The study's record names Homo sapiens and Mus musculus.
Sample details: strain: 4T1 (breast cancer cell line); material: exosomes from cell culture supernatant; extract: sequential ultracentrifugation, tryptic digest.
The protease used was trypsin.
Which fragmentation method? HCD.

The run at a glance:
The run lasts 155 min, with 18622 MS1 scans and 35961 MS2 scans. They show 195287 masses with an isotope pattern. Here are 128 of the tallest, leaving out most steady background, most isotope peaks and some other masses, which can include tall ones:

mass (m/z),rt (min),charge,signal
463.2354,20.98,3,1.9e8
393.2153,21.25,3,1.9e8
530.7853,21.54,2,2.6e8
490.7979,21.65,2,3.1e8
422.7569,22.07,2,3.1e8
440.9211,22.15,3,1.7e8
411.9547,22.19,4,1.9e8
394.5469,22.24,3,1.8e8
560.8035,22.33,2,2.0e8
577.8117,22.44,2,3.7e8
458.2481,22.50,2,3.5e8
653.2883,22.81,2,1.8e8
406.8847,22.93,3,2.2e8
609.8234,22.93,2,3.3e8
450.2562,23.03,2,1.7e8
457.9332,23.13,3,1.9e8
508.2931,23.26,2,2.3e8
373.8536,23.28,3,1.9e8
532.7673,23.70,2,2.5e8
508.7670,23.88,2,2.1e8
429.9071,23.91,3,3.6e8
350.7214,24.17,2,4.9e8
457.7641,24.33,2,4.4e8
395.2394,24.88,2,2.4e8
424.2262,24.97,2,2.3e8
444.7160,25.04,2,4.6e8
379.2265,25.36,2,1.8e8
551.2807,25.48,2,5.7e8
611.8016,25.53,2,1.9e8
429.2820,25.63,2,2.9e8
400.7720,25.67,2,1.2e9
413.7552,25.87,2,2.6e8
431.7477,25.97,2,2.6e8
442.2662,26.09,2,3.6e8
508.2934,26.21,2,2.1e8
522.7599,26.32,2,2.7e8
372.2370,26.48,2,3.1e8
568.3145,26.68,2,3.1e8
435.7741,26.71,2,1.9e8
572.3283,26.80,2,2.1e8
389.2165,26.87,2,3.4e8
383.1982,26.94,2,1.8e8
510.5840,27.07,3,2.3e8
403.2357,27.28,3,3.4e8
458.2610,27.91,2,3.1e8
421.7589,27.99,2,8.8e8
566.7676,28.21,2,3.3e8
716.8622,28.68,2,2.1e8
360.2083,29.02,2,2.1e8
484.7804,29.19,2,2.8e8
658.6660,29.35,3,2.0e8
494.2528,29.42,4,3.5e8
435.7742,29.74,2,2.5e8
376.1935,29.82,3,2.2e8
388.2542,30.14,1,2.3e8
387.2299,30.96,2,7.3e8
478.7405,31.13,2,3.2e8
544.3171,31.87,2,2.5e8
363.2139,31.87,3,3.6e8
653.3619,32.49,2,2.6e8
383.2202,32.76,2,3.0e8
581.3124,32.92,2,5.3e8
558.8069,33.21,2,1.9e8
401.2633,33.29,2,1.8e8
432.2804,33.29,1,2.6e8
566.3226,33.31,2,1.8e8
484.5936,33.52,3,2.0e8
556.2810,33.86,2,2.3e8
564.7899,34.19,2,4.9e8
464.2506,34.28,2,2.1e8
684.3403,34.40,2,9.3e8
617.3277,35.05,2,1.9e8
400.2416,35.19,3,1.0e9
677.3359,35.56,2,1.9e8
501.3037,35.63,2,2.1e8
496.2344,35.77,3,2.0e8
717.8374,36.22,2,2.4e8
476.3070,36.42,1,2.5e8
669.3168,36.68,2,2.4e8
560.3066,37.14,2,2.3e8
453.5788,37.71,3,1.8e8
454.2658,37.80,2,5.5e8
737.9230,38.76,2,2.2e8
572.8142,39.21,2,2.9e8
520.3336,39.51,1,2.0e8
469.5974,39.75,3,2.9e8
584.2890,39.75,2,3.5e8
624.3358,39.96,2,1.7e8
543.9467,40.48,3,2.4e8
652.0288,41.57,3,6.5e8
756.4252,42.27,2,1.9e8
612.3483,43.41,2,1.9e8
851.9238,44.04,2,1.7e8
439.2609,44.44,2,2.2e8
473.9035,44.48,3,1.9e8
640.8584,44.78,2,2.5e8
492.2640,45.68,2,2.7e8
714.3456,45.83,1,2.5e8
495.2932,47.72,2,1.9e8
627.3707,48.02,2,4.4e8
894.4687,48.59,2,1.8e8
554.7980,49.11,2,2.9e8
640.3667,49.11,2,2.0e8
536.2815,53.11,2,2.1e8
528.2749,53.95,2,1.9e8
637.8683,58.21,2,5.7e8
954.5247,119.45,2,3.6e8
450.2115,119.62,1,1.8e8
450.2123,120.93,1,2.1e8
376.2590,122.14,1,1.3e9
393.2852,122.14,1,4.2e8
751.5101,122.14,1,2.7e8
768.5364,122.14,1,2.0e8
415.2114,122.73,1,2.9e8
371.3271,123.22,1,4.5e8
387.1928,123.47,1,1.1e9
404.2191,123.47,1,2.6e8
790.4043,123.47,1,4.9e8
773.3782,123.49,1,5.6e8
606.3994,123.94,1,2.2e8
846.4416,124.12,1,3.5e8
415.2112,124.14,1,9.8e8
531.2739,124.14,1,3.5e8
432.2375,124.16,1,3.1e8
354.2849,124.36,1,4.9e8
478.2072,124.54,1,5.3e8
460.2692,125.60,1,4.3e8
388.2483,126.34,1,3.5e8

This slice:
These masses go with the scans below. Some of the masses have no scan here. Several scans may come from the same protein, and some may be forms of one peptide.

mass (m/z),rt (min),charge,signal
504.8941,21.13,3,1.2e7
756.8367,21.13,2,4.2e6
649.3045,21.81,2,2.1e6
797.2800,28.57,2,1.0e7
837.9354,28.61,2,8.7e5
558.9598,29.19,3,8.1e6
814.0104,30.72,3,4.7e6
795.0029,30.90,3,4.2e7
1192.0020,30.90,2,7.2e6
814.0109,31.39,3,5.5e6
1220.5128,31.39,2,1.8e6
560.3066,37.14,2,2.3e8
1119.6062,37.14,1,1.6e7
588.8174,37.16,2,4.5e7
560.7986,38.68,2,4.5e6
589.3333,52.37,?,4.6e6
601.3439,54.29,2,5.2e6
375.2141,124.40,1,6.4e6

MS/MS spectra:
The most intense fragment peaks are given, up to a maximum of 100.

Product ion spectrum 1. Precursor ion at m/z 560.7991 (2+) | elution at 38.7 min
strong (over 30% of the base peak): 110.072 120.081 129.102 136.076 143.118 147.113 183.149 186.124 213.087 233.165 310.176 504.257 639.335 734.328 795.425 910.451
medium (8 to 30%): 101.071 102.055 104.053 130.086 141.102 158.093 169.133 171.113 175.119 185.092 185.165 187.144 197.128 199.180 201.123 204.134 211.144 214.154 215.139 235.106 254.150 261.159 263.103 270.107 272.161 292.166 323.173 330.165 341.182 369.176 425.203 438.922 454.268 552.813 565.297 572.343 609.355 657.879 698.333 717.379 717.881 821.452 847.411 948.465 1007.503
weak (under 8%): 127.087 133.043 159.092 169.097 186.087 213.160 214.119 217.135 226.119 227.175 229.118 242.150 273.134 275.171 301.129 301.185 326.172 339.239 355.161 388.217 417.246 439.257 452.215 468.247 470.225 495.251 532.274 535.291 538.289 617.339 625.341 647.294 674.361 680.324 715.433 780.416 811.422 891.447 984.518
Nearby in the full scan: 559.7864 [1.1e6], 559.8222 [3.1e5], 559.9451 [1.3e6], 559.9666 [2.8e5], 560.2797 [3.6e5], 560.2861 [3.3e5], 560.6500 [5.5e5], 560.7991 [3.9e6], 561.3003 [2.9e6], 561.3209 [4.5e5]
Suggested sequence: LPDGVTIN(deam)YK (0.99)
Source protein: Integrin beta-1 (Itgb1, P09055)
Peak identities: y1-H2O 129.102, y1-NH3 130.086, imm Y 136.076, y1 147.113, a2 183.149, b2 211.144, PDG internal 270.107, y2-H2O 292.166, y2 310.176, b3 326.172, TIN(deam) internal 330.165, PDGV internal 369.176, y3 425.203, PDGVT internal 470.225, y9-H2O(2+) 495.251, y9(2+) 504.257, y4 538.289, b6-H2O 565.297, y5 639.335, y7 795.425, b8 811.422, y8 910.451, y9 1007.503

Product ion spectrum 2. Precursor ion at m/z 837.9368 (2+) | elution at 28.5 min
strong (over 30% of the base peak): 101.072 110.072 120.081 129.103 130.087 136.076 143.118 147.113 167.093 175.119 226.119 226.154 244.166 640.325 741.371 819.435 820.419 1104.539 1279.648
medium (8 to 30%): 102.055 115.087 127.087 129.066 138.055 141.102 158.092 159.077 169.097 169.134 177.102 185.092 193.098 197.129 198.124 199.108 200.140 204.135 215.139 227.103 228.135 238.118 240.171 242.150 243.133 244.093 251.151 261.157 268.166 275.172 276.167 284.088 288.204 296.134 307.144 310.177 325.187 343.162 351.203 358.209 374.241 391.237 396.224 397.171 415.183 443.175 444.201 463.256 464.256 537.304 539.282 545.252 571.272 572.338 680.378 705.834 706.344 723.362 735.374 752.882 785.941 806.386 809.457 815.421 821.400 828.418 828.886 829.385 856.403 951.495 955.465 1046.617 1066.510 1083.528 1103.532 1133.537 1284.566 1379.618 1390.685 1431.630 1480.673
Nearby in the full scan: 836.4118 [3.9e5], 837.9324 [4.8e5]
Suggested sequence: (cam)-LPQPVQVDPVTHC(cam)K (0.90)
Source protein: Integrin beta-1 (Itgb1, P09055)
Peak identities: imm Q 101.072, imm H 110.072, y1-H2O 129.103, y1-NH3 130.087, a1 143.118, y1 147.113, a2 240.171, b2 268.166, y2 307.144, QPV internal 325.187, QVD internal 343.162, b3 396.224, y3 444.201, PVQVD internal 539.282, y4 545.252, y11(2+) 640.325, y6-H2O 723.362, y6 741.371, y13(2+) 752.882, y7 856.403, y8 955.465, y9-NH3 1066.510, y9 1083.528, y11 1279.648, y12-NH3 1390.685

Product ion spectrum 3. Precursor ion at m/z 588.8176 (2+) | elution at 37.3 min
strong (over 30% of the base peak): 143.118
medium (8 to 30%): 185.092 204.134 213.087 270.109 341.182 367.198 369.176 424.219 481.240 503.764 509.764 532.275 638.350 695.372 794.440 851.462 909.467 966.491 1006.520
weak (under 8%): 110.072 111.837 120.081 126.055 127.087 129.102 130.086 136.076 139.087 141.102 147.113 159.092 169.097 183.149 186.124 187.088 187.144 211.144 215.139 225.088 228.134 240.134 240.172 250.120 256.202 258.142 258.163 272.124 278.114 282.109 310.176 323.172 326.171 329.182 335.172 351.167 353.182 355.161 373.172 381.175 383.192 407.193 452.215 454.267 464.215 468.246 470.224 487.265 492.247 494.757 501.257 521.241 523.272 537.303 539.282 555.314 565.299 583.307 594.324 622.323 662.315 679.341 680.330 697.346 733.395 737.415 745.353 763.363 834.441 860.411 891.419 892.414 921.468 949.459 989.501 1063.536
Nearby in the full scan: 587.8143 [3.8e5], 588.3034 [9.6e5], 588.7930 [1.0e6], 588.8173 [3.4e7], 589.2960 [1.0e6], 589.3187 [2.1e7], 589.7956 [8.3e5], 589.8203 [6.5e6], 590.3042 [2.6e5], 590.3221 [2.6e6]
Suggested sequence: LPD(cam)GVTINYK (0.25); (cam)-LPDGVTINYK (0.15)
Source protein: Integrin beta-1 (Itgb1, P09055), if the peptide is right
Peak identities (best match): y1-H2O 129.102, y1-NH3 130.086, imm Y 136.076, y1 147.113, a2 183.149, b2 211.144, y2 310.176, TIN internal 329.182, b3 383.192, y3-NH3 407.193, y3 424.219, TINY internal 492.247, y9-H2O(2+) 523.272, y9(2+) 532.275, y4 537.303, b5 539.282, b6-H2O 622.323, y5 638.350, y6 737.415, y7 794.440, y8-NH3 949.459, y8 966.491, y9 1063.536

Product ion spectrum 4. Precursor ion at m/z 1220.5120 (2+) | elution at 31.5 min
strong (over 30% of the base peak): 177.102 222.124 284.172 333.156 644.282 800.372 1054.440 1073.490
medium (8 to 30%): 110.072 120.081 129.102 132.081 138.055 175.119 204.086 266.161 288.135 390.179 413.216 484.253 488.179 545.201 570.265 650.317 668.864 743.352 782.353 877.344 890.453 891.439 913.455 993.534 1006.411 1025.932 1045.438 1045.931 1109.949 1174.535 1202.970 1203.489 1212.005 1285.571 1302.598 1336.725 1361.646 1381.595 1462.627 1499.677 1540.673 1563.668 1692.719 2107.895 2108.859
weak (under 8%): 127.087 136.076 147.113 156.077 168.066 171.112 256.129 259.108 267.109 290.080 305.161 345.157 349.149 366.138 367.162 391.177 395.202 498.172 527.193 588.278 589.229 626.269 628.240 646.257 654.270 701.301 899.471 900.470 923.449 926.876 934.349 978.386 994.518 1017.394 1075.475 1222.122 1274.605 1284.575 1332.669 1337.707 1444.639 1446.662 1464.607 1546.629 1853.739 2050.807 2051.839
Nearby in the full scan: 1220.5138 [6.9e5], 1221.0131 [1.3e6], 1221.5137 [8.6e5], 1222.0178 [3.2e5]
Suggested sequence: (cam)-FQGPTC(cam)ETC(cam)QTC(cam)LGVC(cam)AEHK (0.65)
Source protein: Integrin beta-1 (Itgb1, P09055), if the peptide is right
Peak identities: imm H 110.072, imm F 120.081, y1-H2O 129.102, y1 147.113, LG internal 171.112, a1 177.102, GPT internal 256.129, y2-H2O 266.161, EH internal 267.109, y2 284.172, C(cam)E internal 290.080, a2 305.161, b2 333.156, b3 390.179, y3-H2O 395.202, y3 413.216, y4 484.253, PTC(cam)E internal 488.179, b5-H2O 570.265, b5 588.278, PTC(cam)ET internal 589.229, y5-H2O 626.269, y5 644.282, y6 743.352, y7 800.372, b7 877.344, y8 913.455, y15(2+) 926.876, y17(2+) 1025.932, y18-H2O(2+) 1045.438, y18-NH3(2+) 1045.931, y18(2+) 1054.440, y9 1073.490, y19-NH3(2+) 1109.949, y10 1174.535, precursor-NH3(2+) 1212.005, y11-H2O 1284.575, y11-NH3 1285.571, y11 1302.598, y12 1462.627, y13-NH3 1546.629, y13 1563.668, y14 1692.719, y18 2107.895

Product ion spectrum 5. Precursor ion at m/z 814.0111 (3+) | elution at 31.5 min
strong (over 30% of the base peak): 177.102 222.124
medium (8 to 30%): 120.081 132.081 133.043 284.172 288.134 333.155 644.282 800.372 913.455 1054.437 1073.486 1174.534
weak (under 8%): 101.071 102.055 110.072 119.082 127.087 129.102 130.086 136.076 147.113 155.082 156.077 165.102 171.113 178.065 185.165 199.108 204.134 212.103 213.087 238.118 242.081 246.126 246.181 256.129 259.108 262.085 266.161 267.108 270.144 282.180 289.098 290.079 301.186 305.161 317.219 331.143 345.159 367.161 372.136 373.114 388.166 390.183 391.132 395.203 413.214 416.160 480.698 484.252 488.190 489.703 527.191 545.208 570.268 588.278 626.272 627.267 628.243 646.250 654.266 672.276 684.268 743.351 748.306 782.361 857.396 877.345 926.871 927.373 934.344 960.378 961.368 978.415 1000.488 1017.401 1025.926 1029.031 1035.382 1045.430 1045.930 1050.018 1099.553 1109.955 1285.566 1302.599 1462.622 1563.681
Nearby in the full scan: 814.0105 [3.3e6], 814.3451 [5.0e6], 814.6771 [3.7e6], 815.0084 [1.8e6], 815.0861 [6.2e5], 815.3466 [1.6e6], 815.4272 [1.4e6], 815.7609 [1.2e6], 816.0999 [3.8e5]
Suggested sequence: (cam)-FQGPTC(cam)ETC(cam)QTC(cam)LGVC(cam)AEHK (0.70)
Source protein: Integrin beta-1 (Itgb1, P09055), if the peptide is right
Peak identities: imm Q 101.071, imm E 102.055, imm H 110.072, imm F 120.081, GP-CO internal 127.087, y1-H2O 129.102, y1-NH3 130.086, imm C(cam) 133.043, y1 147.113, GP internal 155.082, LG internal 171.113, a1 177.102, PT internal 199.108, GPT-H2O internal 238.118, GPT internal 256.129, TC(cam) internal 262.085, y2-H2O 266.161, EH internal 267.108, y2 284.172, C(cam)Q internal 289.098, C(cam)E internal 290.079, a2 305.161, C(cam)LG internal 331.143, b2 333.155, GVC(cam)A internal 388.166, y3-H2O 395.203, y3 413.214, GPTC(cam) internal 416.160, y4 484.252, b5-H2O 570.268, b5 588.278, y5-H2O 626.272, y5 644.282, y6 743.351, b6 748.306, y7-H2O 782.361, y7 800.372, b7 877.345, y8 913.455, y15(2+) 926.871, y15(2+) iso1 927.373, b8-NH3 961.368, y17(2+) 1025.926, y18-H2O(2+) 1045.430, y18-NH3(2+) 1045.930, y18(2+) 1054.437, y9 1073.486, y19-NH3(2+) 1109.955, y10 1174.534, y11-NH3 1285.566, y11 1302.599, y12 1462.622, y13 1563.681

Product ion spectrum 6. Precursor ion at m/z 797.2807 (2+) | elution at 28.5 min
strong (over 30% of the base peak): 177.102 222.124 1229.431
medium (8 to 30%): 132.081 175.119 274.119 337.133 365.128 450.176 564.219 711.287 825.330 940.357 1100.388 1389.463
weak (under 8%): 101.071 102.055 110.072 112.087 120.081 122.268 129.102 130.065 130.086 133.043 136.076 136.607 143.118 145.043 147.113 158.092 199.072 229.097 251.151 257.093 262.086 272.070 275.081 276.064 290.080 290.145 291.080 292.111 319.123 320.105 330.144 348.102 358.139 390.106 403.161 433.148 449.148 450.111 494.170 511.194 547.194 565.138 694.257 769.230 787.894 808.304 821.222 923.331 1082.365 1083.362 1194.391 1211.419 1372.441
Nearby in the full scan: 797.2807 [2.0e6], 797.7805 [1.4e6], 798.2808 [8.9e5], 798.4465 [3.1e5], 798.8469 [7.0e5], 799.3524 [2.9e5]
Suggested sequence: (cam)-FC(cam)EC(cam)DNFNC(cam)DR (0.85)
Source protein: Integrin beta-1 (Itgb1, P09055)
Peak identities: imm E 102.055, imm R-NH3 112.087, imm F 120.081, imm C(cam) 133.043, y1-NH3 158.092, y1 175.119, a1 177.102, C(cam)E-CO internal 262.086, C(cam)E-H2O internal 272.070, NC(cam) internal 275.081, C(cam)D internal 276.064, C(cam)E internal 290.080, y2 290.145, a2 337.133, b2 365.128, C(cam)DN internal 390.106, y3-NH3 433.148, C(cam)EC(cam) internal 450.111, y3 450.176, b3 494.170, y4-NH3 547.194, y4 564.219, C(cam)EC(cam)D internal 565.138, y5-NH3 694.257, y5 711.287, b5 769.230, y6-NH3 808.304, y6 825.330, y7-NH3 923.331, y7 940.357, y8-NH3 1083.362, y8 1100.388, y9-H2O 1211.419, y9 1229.431, y10-NH3 1372.441, y10 1389.463

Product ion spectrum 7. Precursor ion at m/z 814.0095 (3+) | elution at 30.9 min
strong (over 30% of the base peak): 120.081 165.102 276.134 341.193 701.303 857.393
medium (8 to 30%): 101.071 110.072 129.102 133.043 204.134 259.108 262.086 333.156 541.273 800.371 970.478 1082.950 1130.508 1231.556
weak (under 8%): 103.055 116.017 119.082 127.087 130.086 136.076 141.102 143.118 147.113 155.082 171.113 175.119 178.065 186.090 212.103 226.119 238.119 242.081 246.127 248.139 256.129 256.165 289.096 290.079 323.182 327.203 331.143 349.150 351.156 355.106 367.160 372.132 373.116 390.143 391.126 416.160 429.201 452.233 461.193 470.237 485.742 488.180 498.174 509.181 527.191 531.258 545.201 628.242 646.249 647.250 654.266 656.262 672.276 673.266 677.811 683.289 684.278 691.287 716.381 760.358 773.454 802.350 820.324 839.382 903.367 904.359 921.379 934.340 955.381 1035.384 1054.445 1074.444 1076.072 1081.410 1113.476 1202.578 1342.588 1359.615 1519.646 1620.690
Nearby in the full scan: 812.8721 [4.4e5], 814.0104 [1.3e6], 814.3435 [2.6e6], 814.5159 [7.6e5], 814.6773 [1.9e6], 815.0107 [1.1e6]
Suggested sequence: FQGPTC(cam)ETC(cam)QTC(cam)LGVC(cam)AEH(cam)K (0.75)
Source protein: Integrin beta-1 (Itgb1, P09055), if the peptide is right
Peak identities: imm Q 101.071, imm H 110.072, imm F 120.081, GP-CO internal 127.087, y1-H2O 129.102, y1-NH3 130.086, imm C(cam) 133.043, LG-CO internal 143.118, y1 147.113, GP internal 155.082, LG internal 171.113, GPT-H2O internal 238.119, a2 248.139, GPT internal 256.129, b2-NH3 259.108, TC(cam) internal 262.086, b2 276.134, C(cam)Q internal 289.096, C(cam)E internal 290.079, y2-H2O 323.182, C(cam)LG internal 331.143, b3 333.156, y2 341.193, y5(2+) 351.156, TC(cam)Q-H2O internal 372.132, TC(cam)E-H2O internal 373.116, TC(cam)Q internal 390.143, TC(cam)E internal 391.126, GPTC(cam) internal 416.160, y7(2+) 429.201, y3 470.237, y8(2+) 485.742, PTC(cam)E internal 488.180, b5 531.258, y4 541.273, y5-H2O 683.289, y5-NH3 684.278, b6 691.287, y5 701.303, y6 800.371, b7 820.324, y7-H2O 839.382, y7 857.393, b8-H2O 903.367, b8-NH3 904.359, b8 921.379, y15(2+) 955.381, y8 970.478, y17(2+) 1054.445, y18-NH3(2+) 1074.444, b9 1081.410, y18(2+) 1082.950, y9-NH3 1113.476, y9 1130.508, y10 1231.556, y11-NH3 1342.588, y11 1359.615, y12 1519.646, y13 1620.690

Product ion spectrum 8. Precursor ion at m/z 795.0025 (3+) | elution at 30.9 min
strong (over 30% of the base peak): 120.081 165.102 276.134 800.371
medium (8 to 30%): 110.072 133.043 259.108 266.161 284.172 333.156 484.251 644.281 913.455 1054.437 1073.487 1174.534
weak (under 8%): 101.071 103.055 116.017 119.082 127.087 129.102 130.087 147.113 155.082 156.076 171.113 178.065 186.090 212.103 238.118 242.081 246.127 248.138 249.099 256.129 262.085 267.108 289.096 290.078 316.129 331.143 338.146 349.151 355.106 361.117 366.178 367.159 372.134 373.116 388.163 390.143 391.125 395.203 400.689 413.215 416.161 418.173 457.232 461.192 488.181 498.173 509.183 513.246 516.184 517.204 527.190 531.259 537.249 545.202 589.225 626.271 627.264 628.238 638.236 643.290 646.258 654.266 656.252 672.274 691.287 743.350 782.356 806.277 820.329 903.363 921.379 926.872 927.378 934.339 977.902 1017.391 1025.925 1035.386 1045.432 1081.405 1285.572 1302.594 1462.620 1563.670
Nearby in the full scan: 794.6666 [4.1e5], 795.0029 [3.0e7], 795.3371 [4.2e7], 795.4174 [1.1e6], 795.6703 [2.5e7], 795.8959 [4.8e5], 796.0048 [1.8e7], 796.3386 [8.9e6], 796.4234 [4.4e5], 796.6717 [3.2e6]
Suggested sequence: FQGPTC(cam)ETC(cam)QTC(cam)LGVC(cam)AEHK (0.99)
Source protein: Integrin beta-1 (Itgb1, P09055)
Peak identities: imm Q 101.071, imm H 110.072, imm F 120.081, GP-CO internal 127.087, y1-H2O 129.102, y1-NH3 130.087, imm C(cam) 133.043, y1 147.113, GP internal 155.082, LG internal 171.113, GPT-H2O internal 238.118, a2 248.138, EH-H2O internal 249.099, GPT internal 256.129, b2-NH3 259.108, TC(cam) internal 262.085, y2-H2O 266.161, EH internal 267.108, b2 276.134, y2 284.172, C(cam)Q internal 289.096, C(cam)E internal 290.078, b3-NH3 316.129, C(cam)LG internal 331.143, b3 333.156, AEH internal 338.146, C(cam)AE internal 361.117, TC(cam)Q-H2O internal 372.134, TC(cam)E-H2O internal 373.116, GVC(cam)A internal 388.163, TC(cam)Q internal 390.143, TC(cam)E internal 391.125, y3-H2O 395.203, y7(2+) 400.689, y3 413.215, GPTC(cam) internal 416.161, y8(2+) 457.232, y4 484.251, PTC(cam)E internal 488.181, C(cam)AEH internal 498.173, b5-H2O 513.246, b5 531.259, y9(2+) 537.249, PTC(cam)ET internal 589.225, y5-H2O 626.271, y11-NH3(2+) 643.290, y5 644.281, b6 691.287, y6 743.350, y7-H2O 782.356, y7 800.371, b7 820.329, b8-H2O 903.363, y8 913.455, b8 921.379, y15(2+) 926.872, y15(2+) iso1 927.378, y17(2+) 1025.925, y18-H2O(2+) 1045.432, y18(2+) 1054.437, y9 1073.487, b9 1081.405, y10 1174.534, y11-NH3 1285.572, y11 1302.594, y12 1462.620, y13 1563.670

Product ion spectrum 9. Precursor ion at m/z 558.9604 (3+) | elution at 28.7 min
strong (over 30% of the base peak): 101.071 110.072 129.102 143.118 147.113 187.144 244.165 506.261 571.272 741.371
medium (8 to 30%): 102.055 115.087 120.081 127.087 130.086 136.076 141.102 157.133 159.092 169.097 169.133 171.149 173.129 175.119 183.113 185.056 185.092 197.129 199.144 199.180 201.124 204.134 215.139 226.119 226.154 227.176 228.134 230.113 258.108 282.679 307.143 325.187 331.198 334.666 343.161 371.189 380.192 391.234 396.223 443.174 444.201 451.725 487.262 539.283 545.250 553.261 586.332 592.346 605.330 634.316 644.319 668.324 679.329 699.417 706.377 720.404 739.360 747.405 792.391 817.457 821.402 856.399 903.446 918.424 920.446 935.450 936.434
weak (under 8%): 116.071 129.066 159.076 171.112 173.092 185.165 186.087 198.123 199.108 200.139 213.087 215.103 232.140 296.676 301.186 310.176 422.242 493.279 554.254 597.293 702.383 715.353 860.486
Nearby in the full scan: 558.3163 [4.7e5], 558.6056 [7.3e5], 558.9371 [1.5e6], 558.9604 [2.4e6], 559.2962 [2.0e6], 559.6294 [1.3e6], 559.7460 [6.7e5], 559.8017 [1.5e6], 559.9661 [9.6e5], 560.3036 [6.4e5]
Same neutral mass as scan 2, in a different charge state and at about the same time. The peaks in common include scan 2's b3, y1, y2, y3, y4, y6 and y7.
Suggested sequence: (cam)-LPQPVQVDPVTHC(cam)K (0.90)
Source protein: Integrin beta-1 (Itgb1, P09055)
Peak identities: imm Q 101.071, imm H 110.072, y1-H2O 129.102, y1-NH3 130.086, a1 143.118, y1 147.113, b1 171.112, y2 307.143, QPV internal 325.187, QVD internal 343.161, y6(2+) 371.189, b3 396.223, PQPV internal 422.242, y3 444.201, b4 493.279, PVQVD internal 539.283, y4 545.250, b5 592.346, y5 644.319, b6 720.404, y6 741.371, y7 856.399

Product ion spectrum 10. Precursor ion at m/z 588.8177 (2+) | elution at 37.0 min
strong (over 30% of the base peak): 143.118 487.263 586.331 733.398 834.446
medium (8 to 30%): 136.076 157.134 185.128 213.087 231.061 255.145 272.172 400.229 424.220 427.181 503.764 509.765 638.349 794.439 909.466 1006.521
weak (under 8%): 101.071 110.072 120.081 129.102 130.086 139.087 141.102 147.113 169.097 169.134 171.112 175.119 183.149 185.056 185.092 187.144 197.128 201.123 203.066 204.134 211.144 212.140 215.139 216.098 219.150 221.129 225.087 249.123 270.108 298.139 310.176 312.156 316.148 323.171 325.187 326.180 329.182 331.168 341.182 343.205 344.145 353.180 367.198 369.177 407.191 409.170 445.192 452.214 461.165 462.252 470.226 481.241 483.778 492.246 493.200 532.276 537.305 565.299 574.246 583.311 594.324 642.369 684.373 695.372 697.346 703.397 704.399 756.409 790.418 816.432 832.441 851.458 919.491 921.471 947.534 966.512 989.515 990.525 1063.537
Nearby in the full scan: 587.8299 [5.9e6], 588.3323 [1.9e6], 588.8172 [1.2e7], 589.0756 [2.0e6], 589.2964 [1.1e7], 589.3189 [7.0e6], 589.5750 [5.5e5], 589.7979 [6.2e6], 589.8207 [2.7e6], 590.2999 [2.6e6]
Suggested sequence: (cam)-LPDGVTINYK (0.75)
Source protein: Integrin beta-1 (Itgb1, P09055), if the peptide is right
Peak identities: y1-H2O 129.102, y1-NH3 130.086, imm Y 136.076, a1 143.118, y1 147.113, b1 171.112, PDG internal 270.108, y2 310.176, TIN internal 329.182, PDGV internal 369.177, y3-NH3 407.191, y3 424.220, PDGVT internal 470.226, TINY internal 492.246, y9(2+) 503.764, y4 537.305, PDGVTI internal 583.311, y5 638.349, y7 794.439, y8 909.466, y9 1006.521

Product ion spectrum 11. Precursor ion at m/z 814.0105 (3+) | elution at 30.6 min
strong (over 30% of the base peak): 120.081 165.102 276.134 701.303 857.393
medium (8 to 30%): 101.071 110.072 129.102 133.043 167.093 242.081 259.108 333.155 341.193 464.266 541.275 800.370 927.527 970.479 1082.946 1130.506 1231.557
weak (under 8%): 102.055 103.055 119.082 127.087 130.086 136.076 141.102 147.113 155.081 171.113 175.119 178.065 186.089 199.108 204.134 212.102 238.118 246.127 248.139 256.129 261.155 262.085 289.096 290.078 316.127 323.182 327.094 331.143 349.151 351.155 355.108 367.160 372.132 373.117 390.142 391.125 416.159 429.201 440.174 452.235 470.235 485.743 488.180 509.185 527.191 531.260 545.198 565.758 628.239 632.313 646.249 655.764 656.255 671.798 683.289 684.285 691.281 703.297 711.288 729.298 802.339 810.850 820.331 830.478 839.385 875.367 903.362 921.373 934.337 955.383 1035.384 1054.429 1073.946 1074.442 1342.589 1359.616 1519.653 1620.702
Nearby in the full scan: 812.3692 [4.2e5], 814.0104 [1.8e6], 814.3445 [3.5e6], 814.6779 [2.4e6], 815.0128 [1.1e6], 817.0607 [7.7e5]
Against scan 8, the neutral mass is about 57.02 Da heavier. Recurring here: scan 8's b2, b3, b5, b6, b7, b8 and y1. Shifted by that mass: that scan's y2 to 341.193, y3 to 470.235, y4 to 541.275, y5 to 701.303, y6 to 800.370.
Suggested sequence: FQGPTC(cam)ETC(cam)QTC(cam)LGVC(cam)AEH(cam)K (0.75)
Source protein: Integrin beta-1 (Itgb1, P09055), if the peptide is right
Peak identities: imm Q 101.071, imm E 102.055, imm H 110.072, imm F 120.081, GP-CO internal 127.087, y1-H2O 129.102, y1-NH3 130.086, imm C(cam) 133.043, y1 147.113, GP internal 155.081, LG internal 171.113, PT internal 199.108, GPT-H2O internal 238.118, a2 248.139, GPT internal 256.129, b2-NH3 259.108, TC(cam) internal 262.085, b2 276.134, C(cam)Q internal 289.096, C(cam)E internal 290.078, b3-NH3 316.127, y2-H2O 323.182, C(cam)LG internal 331.143, b3 333.155, y2 341.193, y5(2+) 351.155, TC(cam)Q-H2O internal 372.132, TC(cam)E-H2O internal 373.117, TC(cam)Q internal 390.142, TC(cam)E internal 391.125, GPTC(cam) internal 416.159, y7(2+) 429.201, y3 470.235, y8(2+) 485.743, PTC(cam)E internal 488.180, b5 531.260, y4 541.275, y9(2+) 565.758, y11-NH3(2+) 671.798, y5-H2O 683.289, b6 691.281, y5 701.303, y17(3+) 703.297, y6 800.370, y13-NH3(2+) 802.339, y13(2+) 810.850, b7 820.331, y7-H2O 839.385, y7 857.393, y14(2+) 875.367, b8-H2O 903.362, b8 921.373, y15(2+) 955.383, y8 970.479, y17(2+) 1054.429, y18-H2O(2+) 1073.946, y18-NH3(2+) 1074.442, y18(2+) 1082.946, y9 1130.506, y10 1231.557, y11-NH3 1342.589, y11 1359.616, y12 1519.653, y13 1620.702

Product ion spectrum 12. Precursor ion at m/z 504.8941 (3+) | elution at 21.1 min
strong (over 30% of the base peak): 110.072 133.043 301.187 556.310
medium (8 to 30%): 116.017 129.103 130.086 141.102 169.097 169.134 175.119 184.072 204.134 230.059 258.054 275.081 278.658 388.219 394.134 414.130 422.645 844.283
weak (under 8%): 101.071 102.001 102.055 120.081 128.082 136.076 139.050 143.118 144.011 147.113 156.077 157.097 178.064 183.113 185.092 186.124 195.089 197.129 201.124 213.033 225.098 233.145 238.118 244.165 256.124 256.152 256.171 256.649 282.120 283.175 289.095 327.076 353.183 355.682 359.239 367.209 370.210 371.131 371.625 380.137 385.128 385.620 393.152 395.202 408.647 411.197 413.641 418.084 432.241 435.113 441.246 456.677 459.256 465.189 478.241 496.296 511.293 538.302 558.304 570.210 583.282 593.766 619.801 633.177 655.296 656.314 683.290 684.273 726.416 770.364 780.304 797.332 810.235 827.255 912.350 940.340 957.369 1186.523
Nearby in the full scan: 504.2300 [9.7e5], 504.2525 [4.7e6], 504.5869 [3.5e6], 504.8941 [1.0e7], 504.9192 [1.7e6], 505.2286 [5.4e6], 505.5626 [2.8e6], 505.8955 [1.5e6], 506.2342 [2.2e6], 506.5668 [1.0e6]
Suggested sequence: unassigned

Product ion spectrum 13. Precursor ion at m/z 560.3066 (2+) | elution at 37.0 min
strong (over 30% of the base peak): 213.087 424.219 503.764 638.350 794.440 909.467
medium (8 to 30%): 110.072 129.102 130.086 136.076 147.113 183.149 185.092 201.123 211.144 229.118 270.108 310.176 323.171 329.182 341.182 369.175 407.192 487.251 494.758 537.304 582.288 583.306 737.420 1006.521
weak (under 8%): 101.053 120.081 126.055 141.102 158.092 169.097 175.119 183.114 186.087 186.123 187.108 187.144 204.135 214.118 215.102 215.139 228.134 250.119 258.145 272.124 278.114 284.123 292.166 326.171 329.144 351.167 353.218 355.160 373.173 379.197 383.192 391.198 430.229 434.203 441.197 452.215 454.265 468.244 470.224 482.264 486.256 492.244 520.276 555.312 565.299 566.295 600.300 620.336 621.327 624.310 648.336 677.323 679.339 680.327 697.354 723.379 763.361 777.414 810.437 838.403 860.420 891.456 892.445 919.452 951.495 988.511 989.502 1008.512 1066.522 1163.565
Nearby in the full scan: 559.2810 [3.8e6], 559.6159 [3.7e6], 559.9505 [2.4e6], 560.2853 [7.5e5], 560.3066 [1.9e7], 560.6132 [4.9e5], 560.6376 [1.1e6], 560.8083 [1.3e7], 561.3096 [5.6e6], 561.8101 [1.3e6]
Compared with scan 1, this peptide measures about 0.98 Da lighter. Recurring here: that scan's b2, b3, y1 and y2. Moved by the same mass: scan 1's b8 to 810.437, y3 to 424.219, y4 to 537.304, y5 to 638.350, y7 to 794.440.
Suggested sequence: LPDGVTINYK (0.99)
Source protein: Integrin beta-1 (Itgb1, P09055)
Peak identities: y1-H2O 129.102, y1-NH3 130.086, imm Y 136.076, y1 147.113, VT-H2O internal 183.114, a2 183.149, PD-CO internal 185.092, TI-CO internal 187.144, VT internal 201.123, b2 211.144, PD internal 213.087, TI internal 215.139, IN internal 228.134, NY-CO internal 250.119, GVT internal 258.145, PDG internal 270.108, DGV internal 272.124, NY internal 278.114, y2-H2O 292.166, y2 310.176, b3 326.171, TIN internal 329.182, PDGV internal 369.175, DGVT internal 373.173, b4 383.192, INY internal 391.198, y3-NH3 407.192, y3 424.219, a5 454.265, PDGVT internal 470.224, b5 482.264, TINY internal 492.244, y9-H2O(2+) 494.758, y9(2+) 503.764, y4-NH3 520.276, y4 537.304, a6 555.312, b6-H2O 565.299, b6 583.306, y5-H2O 620.336, y5-NH3 621.327, y5 638.350, y6 737.420, y7-NH3 777.414, y7 794.440, b8 810.437, y8-H2O 891.456, y8-NH3 892.445, y8 909.467, y9-H2O 988.511, y9-NH3 989.502, y9 1006.521
Probable second peptide in the scan: LDVNAPDIDVHGPEGK [z=3] - y2 204.135, b2 229.118, y4 430.229, y5 487.251, y6 624.310, y7 723.379, y8 838.403, y9 951.495, y10 1066.522, y11 1163.565

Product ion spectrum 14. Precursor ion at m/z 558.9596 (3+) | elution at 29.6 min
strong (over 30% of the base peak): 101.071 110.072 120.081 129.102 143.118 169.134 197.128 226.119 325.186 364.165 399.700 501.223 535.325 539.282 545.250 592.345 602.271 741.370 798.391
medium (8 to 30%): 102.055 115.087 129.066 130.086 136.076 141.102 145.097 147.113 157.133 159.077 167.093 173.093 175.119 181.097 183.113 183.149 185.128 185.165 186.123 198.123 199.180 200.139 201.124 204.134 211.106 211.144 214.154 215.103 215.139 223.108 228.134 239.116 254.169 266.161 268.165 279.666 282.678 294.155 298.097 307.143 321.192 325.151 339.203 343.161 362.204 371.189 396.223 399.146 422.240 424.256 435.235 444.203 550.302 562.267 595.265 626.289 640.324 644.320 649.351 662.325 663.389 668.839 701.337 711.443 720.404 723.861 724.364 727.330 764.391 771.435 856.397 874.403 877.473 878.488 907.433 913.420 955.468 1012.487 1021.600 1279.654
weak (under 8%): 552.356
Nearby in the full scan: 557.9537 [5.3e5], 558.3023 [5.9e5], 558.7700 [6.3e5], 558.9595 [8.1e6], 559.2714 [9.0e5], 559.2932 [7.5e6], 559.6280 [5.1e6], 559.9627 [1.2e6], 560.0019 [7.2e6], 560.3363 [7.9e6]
Suggested sequence: LPQPVQVDPVTH(cam)C(cam)K (0.45); (cam)-LPQPVQVDPVTHC(cam)K (0.20); LPQPVQVD(cam)PVTHC(cam)K (0.05)
Source protein: Integrin beta-1 (Itgb1, P09055), if the peptide is right
Peak identities (best match): imm Q 101.071, imm H 110.072, y1-H2O 129.102, y1-NH3 130.086, y1 147.113, a2 183.149, b2 211.144, y2 307.143, b3-H2O 321.192, QPV internal 325.186, b3 339.203, QVD internal 343.161, y6(2+) 399.700, PQPV internal 422.240, PVQV internal 424.256, y3 501.223, b5 535.325, PVQVD internal 539.282, PQPVQ internal 550.302, y9-NH3(2+) 562.267, y4 602.271, y11(2+) 668.839, y5 701.337, y12-H2O(2+) 723.861, y12-H2O(2+) iso1 724.364, y6 798.391, b8 877.473, y7 913.420, y8 1012.487

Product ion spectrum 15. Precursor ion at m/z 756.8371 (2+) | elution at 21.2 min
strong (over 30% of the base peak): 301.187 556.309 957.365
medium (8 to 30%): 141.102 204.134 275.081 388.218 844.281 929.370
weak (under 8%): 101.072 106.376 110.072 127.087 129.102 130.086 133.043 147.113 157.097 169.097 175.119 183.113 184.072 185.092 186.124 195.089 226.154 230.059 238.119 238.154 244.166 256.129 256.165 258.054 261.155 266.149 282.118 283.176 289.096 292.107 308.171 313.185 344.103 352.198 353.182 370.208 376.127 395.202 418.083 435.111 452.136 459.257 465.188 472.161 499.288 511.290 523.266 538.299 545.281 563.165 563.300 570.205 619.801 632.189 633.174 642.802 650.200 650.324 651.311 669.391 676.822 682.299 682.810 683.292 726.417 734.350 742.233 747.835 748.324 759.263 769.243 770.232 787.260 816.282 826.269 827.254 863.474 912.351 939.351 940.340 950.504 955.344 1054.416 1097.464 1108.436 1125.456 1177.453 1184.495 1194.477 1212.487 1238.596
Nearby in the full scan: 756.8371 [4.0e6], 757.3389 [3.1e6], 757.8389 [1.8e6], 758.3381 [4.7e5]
Suggested sequence: no reliable match

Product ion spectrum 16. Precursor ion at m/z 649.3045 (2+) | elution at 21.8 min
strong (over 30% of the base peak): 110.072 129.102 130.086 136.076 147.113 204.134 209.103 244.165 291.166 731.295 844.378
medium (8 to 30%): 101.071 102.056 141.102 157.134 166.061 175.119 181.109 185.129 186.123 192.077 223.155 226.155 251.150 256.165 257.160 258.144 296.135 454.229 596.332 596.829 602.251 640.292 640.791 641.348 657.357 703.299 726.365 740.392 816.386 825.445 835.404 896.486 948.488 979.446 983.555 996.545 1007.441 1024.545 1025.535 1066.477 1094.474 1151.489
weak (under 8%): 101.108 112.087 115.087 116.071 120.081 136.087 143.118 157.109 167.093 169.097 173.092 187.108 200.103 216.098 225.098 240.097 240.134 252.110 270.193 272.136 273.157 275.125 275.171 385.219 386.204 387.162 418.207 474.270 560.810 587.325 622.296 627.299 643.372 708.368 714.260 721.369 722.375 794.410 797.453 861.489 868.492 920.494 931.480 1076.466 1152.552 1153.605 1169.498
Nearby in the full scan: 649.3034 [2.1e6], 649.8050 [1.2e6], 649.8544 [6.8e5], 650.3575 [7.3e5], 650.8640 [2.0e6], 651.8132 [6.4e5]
Suggested sequence: RDN(deam)TNEIYSGK (0.85); RDNTN(deam)EIYSGK (0.10)
Source protein: Integrin beta-1 (Itgb1, P09055)
Peak identities (best match): imm K 101.108, imm E 102.056, imm R-NH3 112.087, y1-H2O 129.102, y1-NH3 130.086, imm Y 136.076, y1 147.113, y2-H2O 186.123, y2-NH3 187.108, y2 204.134, b2 272.136, y3-H2O 273.157, y3 291.166, b3 387.162, y4 454.229, b5 602.251, precursor-NH3(2+) 640.791, a6 703.299, b6 731.295, a7 816.386, b7 844.378, a8 979.446, b8 1007.441, a9 1066.477, b9-H2O 1076.466, b9 1094.474, b10 1151.489

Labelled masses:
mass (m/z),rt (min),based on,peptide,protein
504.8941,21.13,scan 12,unassigned,-
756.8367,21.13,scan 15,unassigned,-
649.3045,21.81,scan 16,RDN(deam)TNEIYSGK (site uncertain),Itgb1
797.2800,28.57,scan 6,(cam)-FC(cam)EC(cam)DNFNC(cam)DR,Itgb1
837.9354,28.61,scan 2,(cam)-LPQPVQVDPVTHC(cam)K,Itgb1
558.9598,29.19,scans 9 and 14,(cam)-LPQPVQVDPVTHC(cam)K,Itgb1
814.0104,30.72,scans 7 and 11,FQGPTC(cam)ETC(cam)QTC(cam)LGVC(cam)AEH(cam)K (uncertain),"Itgb1, if the peptide is right"
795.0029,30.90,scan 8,FQGPTC(cam)ETC(cam)QTC(cam)LGVC(cam)AEHK,Itgb1
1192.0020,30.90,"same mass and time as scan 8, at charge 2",FQGPTC(cam)ETC(cam)QTC(cam)LGVC(cam)AEHK,Itgb1
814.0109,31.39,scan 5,(cam)-FQGPTC(cam)ETC(cam)QTC(cam)LGVC(cam)AEHK (uncertain),"Itgb1, if the peptide is right"
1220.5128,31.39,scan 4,(cam)-FQGPTC(cam)ETC(cam)QTC(cam)LGVC(cam)AEHK (uncertain),"Itgb1, if the peptide is right"
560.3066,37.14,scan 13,LPDGVTINYK,Itgb1
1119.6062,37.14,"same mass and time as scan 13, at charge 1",LPDGVTINYK,Itgb1
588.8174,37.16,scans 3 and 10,(cam)-LPDGVTINYK (uncertain),"Itgb1, if the peptide is right"
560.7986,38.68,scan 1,LPDGVTIN(deam)YK,Itgb1
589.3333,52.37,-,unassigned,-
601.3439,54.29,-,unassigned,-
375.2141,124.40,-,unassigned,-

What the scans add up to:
- Scans 1, 2, 6, 8, 9, 13 and 16: 5 peptides of Integrin beta-1 (Itgb1, P09055). These scans cover residues 389-398, 541-562, 625-644 and 679-692 of its 798 residues. Scans 3, 4, 5, 7, 10, 11 and 14 may belong here too.